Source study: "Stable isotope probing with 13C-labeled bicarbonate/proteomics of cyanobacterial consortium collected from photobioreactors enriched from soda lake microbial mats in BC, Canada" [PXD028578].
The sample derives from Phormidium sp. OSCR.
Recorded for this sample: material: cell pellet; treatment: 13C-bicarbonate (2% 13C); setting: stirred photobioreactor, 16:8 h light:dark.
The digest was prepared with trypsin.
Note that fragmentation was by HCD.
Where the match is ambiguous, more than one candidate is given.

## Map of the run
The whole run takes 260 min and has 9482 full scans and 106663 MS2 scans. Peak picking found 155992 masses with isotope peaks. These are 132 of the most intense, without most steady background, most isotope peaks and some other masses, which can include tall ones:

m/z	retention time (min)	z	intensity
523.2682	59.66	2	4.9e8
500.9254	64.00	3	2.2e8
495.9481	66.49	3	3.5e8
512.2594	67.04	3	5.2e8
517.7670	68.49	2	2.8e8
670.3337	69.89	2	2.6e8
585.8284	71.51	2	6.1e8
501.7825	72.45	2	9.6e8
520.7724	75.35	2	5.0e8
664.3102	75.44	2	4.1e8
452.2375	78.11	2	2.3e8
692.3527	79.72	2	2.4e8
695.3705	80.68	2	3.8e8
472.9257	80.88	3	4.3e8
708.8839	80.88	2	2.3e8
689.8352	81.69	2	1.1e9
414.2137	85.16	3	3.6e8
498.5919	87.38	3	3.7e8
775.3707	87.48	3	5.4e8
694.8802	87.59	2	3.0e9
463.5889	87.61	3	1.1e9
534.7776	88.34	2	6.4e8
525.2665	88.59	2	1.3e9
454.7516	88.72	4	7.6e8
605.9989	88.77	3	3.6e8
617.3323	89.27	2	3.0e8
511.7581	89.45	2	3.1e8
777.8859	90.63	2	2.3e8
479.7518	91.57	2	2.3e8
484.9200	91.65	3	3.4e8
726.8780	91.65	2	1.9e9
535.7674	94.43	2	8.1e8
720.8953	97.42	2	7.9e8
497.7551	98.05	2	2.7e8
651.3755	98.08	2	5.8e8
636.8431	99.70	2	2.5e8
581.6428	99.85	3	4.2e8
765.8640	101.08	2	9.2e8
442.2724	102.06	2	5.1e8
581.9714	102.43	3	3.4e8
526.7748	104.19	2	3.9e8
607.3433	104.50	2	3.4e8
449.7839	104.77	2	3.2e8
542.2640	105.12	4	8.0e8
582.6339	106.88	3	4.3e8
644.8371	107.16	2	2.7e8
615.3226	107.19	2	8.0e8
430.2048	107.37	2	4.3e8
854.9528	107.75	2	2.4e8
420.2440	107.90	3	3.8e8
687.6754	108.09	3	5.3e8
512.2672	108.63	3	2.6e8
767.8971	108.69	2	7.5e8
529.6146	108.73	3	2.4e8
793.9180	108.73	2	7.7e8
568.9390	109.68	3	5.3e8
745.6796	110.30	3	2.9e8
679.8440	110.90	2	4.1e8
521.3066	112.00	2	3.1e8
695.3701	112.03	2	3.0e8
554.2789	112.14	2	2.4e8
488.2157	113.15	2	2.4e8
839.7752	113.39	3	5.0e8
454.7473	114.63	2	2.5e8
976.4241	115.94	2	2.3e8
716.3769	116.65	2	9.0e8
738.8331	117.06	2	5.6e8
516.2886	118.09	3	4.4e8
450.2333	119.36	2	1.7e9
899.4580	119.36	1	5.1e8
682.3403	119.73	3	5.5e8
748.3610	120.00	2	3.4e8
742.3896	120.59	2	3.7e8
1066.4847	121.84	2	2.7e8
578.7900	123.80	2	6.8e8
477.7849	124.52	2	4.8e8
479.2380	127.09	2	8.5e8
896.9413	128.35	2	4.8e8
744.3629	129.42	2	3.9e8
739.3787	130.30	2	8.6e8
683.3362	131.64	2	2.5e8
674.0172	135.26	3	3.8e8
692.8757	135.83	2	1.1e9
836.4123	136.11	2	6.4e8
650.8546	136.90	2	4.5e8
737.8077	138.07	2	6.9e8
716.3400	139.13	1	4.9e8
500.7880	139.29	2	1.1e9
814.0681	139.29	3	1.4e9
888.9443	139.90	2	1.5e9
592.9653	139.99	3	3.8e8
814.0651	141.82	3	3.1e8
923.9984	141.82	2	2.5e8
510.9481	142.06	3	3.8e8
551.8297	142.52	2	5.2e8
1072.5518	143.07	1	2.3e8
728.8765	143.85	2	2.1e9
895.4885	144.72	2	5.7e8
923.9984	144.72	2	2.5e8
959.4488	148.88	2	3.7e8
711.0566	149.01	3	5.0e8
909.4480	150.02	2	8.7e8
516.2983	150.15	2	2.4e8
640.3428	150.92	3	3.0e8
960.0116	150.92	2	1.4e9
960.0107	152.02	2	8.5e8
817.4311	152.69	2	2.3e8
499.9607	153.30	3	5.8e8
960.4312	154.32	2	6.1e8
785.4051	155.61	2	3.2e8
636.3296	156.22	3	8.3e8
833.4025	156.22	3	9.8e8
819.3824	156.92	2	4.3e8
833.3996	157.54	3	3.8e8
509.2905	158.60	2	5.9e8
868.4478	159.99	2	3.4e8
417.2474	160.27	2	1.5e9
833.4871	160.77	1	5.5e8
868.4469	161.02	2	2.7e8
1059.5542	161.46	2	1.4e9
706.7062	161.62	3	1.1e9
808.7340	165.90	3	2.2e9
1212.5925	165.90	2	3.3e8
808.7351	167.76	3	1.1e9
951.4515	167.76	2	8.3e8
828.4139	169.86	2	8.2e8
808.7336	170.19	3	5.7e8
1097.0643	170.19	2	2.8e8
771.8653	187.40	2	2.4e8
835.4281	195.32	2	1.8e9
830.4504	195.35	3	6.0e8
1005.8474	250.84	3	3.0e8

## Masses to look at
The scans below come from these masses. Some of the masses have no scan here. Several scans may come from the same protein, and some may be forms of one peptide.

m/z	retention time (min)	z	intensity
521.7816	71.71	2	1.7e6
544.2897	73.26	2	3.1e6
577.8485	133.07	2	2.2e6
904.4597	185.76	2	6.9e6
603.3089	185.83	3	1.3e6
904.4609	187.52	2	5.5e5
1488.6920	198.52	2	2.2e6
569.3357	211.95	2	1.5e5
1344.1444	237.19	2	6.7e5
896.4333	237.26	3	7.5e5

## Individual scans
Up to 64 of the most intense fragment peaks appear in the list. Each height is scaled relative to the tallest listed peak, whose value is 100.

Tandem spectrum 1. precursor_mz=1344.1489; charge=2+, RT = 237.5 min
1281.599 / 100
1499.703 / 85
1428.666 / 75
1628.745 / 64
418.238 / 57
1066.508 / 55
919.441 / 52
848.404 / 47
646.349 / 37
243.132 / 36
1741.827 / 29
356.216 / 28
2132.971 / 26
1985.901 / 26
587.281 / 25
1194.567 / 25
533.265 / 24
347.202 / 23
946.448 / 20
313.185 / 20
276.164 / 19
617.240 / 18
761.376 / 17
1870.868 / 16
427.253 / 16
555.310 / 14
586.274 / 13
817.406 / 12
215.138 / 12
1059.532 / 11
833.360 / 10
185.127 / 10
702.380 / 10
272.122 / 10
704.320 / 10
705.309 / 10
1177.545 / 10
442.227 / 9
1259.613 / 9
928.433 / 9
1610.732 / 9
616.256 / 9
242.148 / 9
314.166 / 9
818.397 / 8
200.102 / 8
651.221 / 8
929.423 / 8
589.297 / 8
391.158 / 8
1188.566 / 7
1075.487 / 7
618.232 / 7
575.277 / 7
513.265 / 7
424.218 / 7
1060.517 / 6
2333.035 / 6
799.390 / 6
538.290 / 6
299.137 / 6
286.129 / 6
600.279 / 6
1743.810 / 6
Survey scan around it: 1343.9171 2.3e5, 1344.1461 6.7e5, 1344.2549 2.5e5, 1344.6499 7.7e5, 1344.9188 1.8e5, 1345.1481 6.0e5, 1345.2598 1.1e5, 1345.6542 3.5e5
Top candidate: LELAQFDELEAFSQFASDLDAATR
Estimated probability: 99%
Peak labels: y2 (276.164), y3 (347.202), y4 (418.238), y5 (533.265), y6 (646.349), y7 (761.376), y8 (848.404), y9 (919.441), y10 (1066.508), y11 (1194.567), y12 (1281.599), y13 (1428.666), y14 (1499.703), y15 (1628.745), y16 (1741.827), y17 (1870.868), y18 (1985.901), y19 (2132.971), b2 (243.132), b3 (356.216), b4 (427.253), b5 (555.310), b6 (702.380), b7 (817.406), b8 (946.448), b9 (1059.532), b10 (1188.566), b11 (1259.613), y11-NH3 (1177.545), y15-H2O (1610.732), b7-H2O (799.390), b8-H2O (928.433), b8-NH3 (929.423), a2 (215.138), internal LA (185.127), internal AQ (200.102), internal LAQ (313.185), internal ELA (314.166), internal QFD (391.158), internal ELAQ (442.227)

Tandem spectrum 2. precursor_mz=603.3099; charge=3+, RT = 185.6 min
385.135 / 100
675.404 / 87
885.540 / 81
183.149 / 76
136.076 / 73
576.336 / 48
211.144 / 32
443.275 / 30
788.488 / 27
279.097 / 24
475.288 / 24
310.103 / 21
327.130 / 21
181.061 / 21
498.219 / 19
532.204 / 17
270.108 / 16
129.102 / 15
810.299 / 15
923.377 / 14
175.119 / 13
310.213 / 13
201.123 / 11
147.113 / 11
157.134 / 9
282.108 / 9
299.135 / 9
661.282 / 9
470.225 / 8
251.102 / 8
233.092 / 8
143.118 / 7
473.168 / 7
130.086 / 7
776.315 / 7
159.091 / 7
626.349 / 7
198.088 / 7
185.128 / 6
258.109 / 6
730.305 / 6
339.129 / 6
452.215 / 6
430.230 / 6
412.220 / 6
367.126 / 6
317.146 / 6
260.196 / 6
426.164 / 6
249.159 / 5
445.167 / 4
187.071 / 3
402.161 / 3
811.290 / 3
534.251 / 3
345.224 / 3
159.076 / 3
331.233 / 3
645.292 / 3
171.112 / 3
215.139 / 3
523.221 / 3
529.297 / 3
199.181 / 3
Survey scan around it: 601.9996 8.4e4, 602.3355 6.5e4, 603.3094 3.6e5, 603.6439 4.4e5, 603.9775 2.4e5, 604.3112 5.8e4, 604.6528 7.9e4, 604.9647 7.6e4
Top candidate: YDFPGDDIPIVTGSALK
Estimated probability: 99%
Peak labels: y1 (147.113), y2 (260.196), y3 (331.233), y5 (475.288), y6 (576.336), y7 (675.404), y8 (788.488), y9 (885.540), y9++ (443.275), b2 (279.097), b3 (426.164), b4 (523.221), b7 (810.299), b8 (923.377), y1-H2O (129.102), y1-NH3 (130.086), y4-NH3++ (201.123), a2 (251.102), internal AL-CO (157.134), internal TG (159.076), internal IP-CO (183.149), internal AL (185.128), internal IP (211.144), internal PGD (270.108), internal PIV (310.213), internal TGSA (317.146), internal PGDD (385.135), internal PGDDI (498.219), imm. Y (136.076)

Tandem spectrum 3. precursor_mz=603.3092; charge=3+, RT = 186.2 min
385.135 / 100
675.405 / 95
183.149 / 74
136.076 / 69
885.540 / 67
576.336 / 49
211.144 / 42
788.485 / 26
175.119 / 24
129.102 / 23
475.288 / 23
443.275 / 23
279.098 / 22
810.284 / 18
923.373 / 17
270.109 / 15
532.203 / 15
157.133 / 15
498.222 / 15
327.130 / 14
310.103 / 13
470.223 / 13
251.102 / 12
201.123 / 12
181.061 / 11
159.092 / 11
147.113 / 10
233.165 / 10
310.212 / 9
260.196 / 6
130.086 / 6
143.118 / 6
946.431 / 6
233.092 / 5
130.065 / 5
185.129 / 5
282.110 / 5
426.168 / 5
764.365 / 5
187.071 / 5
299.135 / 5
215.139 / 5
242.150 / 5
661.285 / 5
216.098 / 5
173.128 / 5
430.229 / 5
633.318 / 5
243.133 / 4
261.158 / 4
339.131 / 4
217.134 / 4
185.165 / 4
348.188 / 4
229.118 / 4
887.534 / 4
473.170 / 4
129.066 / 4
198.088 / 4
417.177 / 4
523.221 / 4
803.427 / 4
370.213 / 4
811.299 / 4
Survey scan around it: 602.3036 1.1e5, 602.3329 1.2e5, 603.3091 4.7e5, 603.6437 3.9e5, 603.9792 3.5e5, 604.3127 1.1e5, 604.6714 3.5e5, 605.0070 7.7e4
The same precursor as scan 2. The peaks in common include scan 2's y1, y2, y5, y6, y7, y8, y9 and y9++.
Top candidate: YDFPGDDIPIVTGSALK
Estimated probability: 99%
Peak labels: y1 (147.113), y2 (260.196), y5 (475.288), y6 (576.336), y7 (675.405), y8 (788.485), y9 (885.540), y9++ (443.275), b2 (279.098), b3 (426.168), b4 (523.221), b7 (810.284), b8 (923.373), y1-H2O (129.102), y1-NH3 (130.086), y4-NH3++ (201.123), a2 (251.102), internal AL-CO (157.133), internal IP-CO (183.149), internal AL (185.129), internal GSA-H2O (198.088), internal IP (211.144), internal GSA (216.098), internal DI (229.118), internal PGD (270.109), internal PIV (310.212), internal PGDD (385.135), internal DFPG (417.177), internal PGDDI (498.222), imm. Y (136.076)

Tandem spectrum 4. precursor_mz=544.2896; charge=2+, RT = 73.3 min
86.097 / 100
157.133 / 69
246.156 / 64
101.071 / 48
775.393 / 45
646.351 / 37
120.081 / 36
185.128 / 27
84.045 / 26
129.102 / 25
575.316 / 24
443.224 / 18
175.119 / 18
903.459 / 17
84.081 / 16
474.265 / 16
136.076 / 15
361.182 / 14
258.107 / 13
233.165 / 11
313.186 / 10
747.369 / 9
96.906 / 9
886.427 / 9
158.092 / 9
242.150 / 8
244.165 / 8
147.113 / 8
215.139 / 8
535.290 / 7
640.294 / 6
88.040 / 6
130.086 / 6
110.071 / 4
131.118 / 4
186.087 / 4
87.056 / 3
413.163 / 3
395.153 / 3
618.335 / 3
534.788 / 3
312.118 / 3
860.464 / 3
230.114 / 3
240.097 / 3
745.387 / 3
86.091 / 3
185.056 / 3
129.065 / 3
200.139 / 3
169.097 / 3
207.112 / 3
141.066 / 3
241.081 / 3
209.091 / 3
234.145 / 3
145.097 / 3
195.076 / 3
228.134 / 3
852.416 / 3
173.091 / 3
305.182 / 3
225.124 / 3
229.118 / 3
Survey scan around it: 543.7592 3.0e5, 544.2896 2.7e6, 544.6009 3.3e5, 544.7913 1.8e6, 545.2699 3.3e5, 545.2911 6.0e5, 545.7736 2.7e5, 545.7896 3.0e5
Top candidate: ALQEATLDAR
Estimated probability: 99%
Peak labels: y1 (175.119), y2 (246.156), y3 (361.182), y4 (474.265), y5 (575.316), y6 (646.351), y7 (775.393), y8 (903.459), b2 (185.128), b3 (313.186), y1-NH3 (158.092), y8-NH3 (886.427), y8-H2O++ (443.224), a2 (157.133), precursor-H2O++ (535.290), internal AT-CO (145.097), internal AT (173.091), internal TL (215.139), internal LD (229.118), internal QE-CO (230.114), internal QE-H2O (240.097), internal LQ (242.150), internal QE (258.107), imm. E-H2O (84.045), imm. L/I (86.097), imm. D (88.040), imm. Q (101.071)

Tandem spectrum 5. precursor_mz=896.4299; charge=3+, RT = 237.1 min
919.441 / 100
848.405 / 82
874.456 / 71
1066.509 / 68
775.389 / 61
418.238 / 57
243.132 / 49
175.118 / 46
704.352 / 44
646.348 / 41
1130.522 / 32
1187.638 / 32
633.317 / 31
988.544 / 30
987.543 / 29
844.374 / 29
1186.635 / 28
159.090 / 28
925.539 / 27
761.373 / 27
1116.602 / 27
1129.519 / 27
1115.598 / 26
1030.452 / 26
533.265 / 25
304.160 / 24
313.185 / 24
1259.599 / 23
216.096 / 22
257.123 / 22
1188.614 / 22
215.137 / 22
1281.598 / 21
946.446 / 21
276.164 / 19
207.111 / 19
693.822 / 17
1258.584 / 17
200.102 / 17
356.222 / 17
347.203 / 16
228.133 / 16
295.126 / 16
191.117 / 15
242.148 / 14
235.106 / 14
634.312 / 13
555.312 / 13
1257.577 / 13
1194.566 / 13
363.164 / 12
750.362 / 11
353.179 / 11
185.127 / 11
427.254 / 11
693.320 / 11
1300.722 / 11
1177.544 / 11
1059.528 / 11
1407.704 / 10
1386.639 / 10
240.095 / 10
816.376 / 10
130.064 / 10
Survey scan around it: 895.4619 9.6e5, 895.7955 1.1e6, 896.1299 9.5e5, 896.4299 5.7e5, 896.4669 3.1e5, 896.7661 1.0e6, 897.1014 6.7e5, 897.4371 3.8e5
Same neutral mass as scan 1, in a different charge state and at about the same time. Shared peaks include that scan's y5, y6, y7, y8, y9, y10, y11 and y12.
Top candidate: LELAQFDELEAFSQFASDLDAATR
Estimated probability: 99%
Peak labels: y1 (175.118), y2 (276.164), y3 (347.203), y4 (418.238), y5 (533.265), y6 (646.348), y7 (761.373), y8 (848.405), y9 (919.441), y10 (1066.509), y11 (1194.566), y12 (1281.598), y14++ (750.362), b2 (243.132), b4 (427.254), b5 (555.312), b8 (946.446), b9 (1059.528), b11 (1259.599), y11-NH3 (1177.544), a2 (215.137), internal LA (185.127), internal AQ (200.102), internal FS-CO (207.111), internal SQ (216.096), internal FS (235.106), internal LAQ (313.185), internal FSQ (363.164)

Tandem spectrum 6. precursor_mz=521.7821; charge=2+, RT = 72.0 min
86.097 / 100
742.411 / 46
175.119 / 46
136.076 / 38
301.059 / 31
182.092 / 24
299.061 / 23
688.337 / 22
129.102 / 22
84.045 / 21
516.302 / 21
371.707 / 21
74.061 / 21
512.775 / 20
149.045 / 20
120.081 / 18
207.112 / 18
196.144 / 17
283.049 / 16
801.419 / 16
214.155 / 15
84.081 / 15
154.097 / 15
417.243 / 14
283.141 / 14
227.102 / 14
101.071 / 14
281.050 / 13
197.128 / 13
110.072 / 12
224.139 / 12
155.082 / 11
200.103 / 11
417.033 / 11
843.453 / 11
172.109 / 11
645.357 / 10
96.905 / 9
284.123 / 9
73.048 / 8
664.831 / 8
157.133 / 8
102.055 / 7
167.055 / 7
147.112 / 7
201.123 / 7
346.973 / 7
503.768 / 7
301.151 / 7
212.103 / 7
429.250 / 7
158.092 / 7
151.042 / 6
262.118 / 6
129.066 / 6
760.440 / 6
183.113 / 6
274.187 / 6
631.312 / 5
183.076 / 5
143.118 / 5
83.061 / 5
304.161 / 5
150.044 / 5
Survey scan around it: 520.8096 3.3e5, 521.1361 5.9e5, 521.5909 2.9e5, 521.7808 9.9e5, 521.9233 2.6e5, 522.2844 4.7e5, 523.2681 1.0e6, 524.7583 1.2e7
Top candidate: QATPEVLER
Estimated probability: 99%
Peak labels: y1 (175.119), y2 (304.161), y3 (417.243), y5 (645.357), y6 (742.411), y6++ (371.707), y7 (843.453), b2 (200.103), b3 (301.151), y1-NH3 (158.092), b2-H2O (182.092), b2-NH3 (183.076), b3-H2O (283.141), b3-NH3 (284.123), a1 (101.071), a2 (172.109), precursor-H2O++ (512.775), imm. T (74.061), imm. E-H2O (84.045), imm. L/I (86.097), imm. E (102.055)

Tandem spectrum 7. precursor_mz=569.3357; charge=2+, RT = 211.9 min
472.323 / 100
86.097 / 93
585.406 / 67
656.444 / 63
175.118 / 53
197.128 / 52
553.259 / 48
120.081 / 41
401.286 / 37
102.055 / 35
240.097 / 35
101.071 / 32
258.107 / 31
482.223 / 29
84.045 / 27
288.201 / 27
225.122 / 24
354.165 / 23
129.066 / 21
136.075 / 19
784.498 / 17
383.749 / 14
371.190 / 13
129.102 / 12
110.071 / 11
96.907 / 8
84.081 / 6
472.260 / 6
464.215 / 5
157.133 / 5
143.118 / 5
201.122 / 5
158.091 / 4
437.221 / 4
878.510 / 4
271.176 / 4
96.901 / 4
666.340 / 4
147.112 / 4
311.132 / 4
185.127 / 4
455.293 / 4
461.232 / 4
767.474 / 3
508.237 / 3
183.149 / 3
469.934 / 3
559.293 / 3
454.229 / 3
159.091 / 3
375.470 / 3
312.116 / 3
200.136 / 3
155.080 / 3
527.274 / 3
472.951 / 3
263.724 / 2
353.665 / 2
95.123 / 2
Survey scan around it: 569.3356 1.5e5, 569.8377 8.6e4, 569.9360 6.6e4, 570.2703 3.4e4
Top candidate: (-17.03)-QIEQAIALIR
Estimated probability: 99%
Peak labels: y1 (175.118), y2 (288.201), y3 (401.286), y4 (472.323), y5 (585.406), y6 (656.444), y7 (784.498), b2 (225.122), b3 (354.165), b4 (482.223), b5 (553.259), b6 (666.340), y1-NH3 (158.091), y2-NH3 (271.176), y4-NH3 (455.293), y7-NH3 (767.474), b4-H2O (464.215), a1 (84.045), a2 (197.128), a4 (454.229), internal AI-CO (157.133), internal AI (185.127), internal EQ-H2O (240.097), internal EQ (258.107), internal IEQ (371.190), imm. L/I (86.097), imm. Q (101.071), imm. E (102.055)

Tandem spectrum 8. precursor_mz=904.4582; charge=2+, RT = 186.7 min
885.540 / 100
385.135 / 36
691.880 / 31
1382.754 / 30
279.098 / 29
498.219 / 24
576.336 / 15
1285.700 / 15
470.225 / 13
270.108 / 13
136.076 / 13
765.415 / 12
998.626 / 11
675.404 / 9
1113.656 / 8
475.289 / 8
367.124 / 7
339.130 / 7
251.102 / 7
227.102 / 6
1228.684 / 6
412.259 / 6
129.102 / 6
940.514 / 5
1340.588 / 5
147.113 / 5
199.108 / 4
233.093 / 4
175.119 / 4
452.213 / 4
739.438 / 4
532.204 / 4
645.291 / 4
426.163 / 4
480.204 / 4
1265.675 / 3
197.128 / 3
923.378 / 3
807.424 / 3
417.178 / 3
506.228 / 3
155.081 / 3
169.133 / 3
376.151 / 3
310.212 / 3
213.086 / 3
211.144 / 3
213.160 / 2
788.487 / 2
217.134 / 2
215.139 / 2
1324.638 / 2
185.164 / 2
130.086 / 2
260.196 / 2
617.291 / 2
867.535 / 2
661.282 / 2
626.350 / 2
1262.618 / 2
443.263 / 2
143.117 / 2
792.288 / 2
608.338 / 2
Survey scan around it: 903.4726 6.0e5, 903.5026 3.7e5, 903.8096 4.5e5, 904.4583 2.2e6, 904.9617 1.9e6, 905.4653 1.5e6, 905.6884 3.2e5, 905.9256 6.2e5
Same neutral mass as scan 3, at another charge and at about the same time. Shared peaks include scan 3's b8, y1, y2, y5, y6, y7, y8 and y9.
Top candidate: YDFPGDDIPIVTGSALK
Estimated probability: 99%
Peak labels: y1 (147.113), y2 (260.196), y5 (475.289), y6 (576.336), y7 (675.404), y8 (788.487), y9 (885.540), y10 (998.626), y11 (1113.656), y12 (1228.684), y13 (1285.700), y14 (1382.754), y14++ (691.880), y15++ (765.415), b2 (279.098), b3 (426.163), b8 (923.378), y1-H2O (129.102), y1-NH3 (130.086), y9-H2O (867.535), b7-H2O (792.288), a2 (251.102), internal PG (155.081), internal IV-CO (185.164), internal IP (211.144), internal IV (213.160), internal PGD (270.108), internal PIV (310.212), internal PGDD (385.135), internal DFPG (417.178), internal PGDDI (498.219), imm. Y (136.076)

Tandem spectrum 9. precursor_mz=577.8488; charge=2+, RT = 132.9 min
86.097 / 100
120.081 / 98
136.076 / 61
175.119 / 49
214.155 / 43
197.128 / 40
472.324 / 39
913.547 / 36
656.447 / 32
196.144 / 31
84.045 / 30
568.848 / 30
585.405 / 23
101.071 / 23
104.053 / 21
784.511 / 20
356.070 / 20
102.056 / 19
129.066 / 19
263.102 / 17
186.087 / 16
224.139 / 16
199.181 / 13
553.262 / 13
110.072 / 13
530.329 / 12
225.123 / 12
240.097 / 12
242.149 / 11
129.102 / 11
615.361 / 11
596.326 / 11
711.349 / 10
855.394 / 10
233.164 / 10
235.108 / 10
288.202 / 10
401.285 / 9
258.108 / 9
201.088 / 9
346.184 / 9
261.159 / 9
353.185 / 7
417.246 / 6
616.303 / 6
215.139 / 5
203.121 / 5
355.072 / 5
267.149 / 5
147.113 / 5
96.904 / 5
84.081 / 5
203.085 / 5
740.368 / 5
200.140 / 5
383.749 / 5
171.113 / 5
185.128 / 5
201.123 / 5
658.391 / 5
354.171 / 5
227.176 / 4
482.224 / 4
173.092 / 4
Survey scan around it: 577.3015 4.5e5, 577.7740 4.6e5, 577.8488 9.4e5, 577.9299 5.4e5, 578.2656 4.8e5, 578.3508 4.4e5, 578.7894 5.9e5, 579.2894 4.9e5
Compared with scan 7, this peptide measures about 17.03 Da heavier. The peaks in common include scan 7's y1, y2, y3, y4, y5, y6 and y7. Moved by the same mass: scan 7's b2 to 242.149.
Top candidate: QIEQAIALIR
Estimated probability: 99%
Peak labels: y1 (175.119), y2 (288.202), y3 (401.285), y4 (472.324), y5 (585.405), y6 (656.447), y7 (784.511), y8 (913.547), b2 (242.149), b2-H2O (224.139), b2-NH3 (225.123), b3-H2O (353.185), b3-NH3 (354.171), b4-NH3 (482.224), b5-NH3 (553.262), a1 (101.071), a2 (214.155), precursor-H2O++ (568.848), internal AI (185.128), internal LI-CO (199.181), internal LI (227.176), internal EQ-H2O (240.097), internal EQ (258.108), imm. E-H2O (84.045), imm. L/I (86.097), imm. E (102.056)

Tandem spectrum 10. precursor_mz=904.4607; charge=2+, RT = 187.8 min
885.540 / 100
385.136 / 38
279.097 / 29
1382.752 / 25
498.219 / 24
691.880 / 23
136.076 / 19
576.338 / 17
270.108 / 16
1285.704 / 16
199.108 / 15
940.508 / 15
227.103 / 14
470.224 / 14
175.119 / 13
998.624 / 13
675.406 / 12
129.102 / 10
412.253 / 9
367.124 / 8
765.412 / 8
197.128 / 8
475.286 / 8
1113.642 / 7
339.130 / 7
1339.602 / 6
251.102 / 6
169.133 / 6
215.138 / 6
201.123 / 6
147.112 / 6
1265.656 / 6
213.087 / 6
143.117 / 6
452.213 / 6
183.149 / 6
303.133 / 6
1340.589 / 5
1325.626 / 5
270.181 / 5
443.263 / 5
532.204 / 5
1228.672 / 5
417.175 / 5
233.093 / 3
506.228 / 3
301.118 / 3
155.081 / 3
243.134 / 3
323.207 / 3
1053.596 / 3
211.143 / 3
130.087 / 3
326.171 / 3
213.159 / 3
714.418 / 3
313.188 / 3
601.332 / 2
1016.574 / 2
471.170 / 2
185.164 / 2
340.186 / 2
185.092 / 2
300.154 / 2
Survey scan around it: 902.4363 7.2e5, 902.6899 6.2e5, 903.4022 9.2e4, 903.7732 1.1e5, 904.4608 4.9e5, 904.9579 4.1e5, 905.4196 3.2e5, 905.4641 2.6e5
The same neutral mass as scan 2, in a different charge state, but 2 min later. The peaks in common include scan 2's b2, y1, y5, y6, y7 and y9.
Top candidate: YDFPGDDIPIVTGSALK
Estimated probability: 99%
Peak labels: y1 (147.112), y5 (475.286), y6 (576.338), y7 (675.406), y9 (885.540), y10 (998.624), y11 (1113.642), y12 (1228.672), y13 (1285.704), y14 (1382.752), y14++ (691.880), y15++ (765.412), b2 (279.097), y1-H2O (129.102), y1-NH3 (130.087), a2 (251.102), internal PG (155.081), internal IP-CO (183.149), internal IV-CO (185.164), internal VT (201.123), internal IP (211.143), internal IV (213.159), internal PGD (270.108), internal DIP (326.171), internal PGDD (385.136), internal DFPG (417.175), internal PGDDI (498.219), imm. Y (136.076)

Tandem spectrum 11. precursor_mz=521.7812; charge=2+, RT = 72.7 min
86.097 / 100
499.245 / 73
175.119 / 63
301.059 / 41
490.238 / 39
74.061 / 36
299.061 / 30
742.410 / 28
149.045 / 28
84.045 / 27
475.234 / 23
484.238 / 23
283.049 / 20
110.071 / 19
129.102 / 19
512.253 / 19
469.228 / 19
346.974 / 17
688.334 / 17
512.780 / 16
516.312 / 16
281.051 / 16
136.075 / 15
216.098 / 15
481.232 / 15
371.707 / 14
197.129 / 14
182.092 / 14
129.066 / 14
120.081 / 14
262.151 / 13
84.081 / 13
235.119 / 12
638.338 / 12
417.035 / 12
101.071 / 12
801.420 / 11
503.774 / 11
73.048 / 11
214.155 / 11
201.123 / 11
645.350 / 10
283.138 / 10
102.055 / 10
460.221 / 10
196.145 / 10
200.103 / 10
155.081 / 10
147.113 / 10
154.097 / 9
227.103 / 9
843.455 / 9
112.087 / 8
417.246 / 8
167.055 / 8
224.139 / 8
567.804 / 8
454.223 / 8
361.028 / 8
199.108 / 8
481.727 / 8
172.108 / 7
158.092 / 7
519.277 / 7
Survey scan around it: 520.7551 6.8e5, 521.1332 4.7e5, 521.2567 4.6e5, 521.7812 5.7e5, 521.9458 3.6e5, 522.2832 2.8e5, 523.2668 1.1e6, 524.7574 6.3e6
Same precursor as scan 6. Shared peaks include that scan's b2, y1, y3, y5, y6, y6++ and y7.
Top candidate: QATPEVLER
Estimated probability: 99%
Peak labels: y1 (175.119), y3 (417.246), y4 (516.312), y5 (645.350), y6 (742.410), y6++ (371.707), y7 (843.455), b2 (200.103), y1-NH3 (158.092), b2-H2O (182.092), b3-H2O (283.138), a1 (101.071), a2 (172.108), precursor-H2O++ (512.780), imm. T (74.061), imm. E-H2O (84.045), imm. L/I (86.097), imm. E (102.055), imm. R-NH3 (112.087)

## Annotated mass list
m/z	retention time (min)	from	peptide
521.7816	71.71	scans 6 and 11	QATPEVLER
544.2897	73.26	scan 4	ALQEATLDAR
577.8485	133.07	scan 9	QIEQAIALIR
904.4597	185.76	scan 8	YDFPGDDIPIVTGSALK
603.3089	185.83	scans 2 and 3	YDFPGDDIPIVTGSALK
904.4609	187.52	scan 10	YDFPGDDIPIVTGSALK
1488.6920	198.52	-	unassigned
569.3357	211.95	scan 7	(-17.03)-QIEQAIALIR
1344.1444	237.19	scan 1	LELAQFDELEAFSQFASDLDAATR
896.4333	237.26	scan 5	LELAQFDELEAFSQFASDLDAATR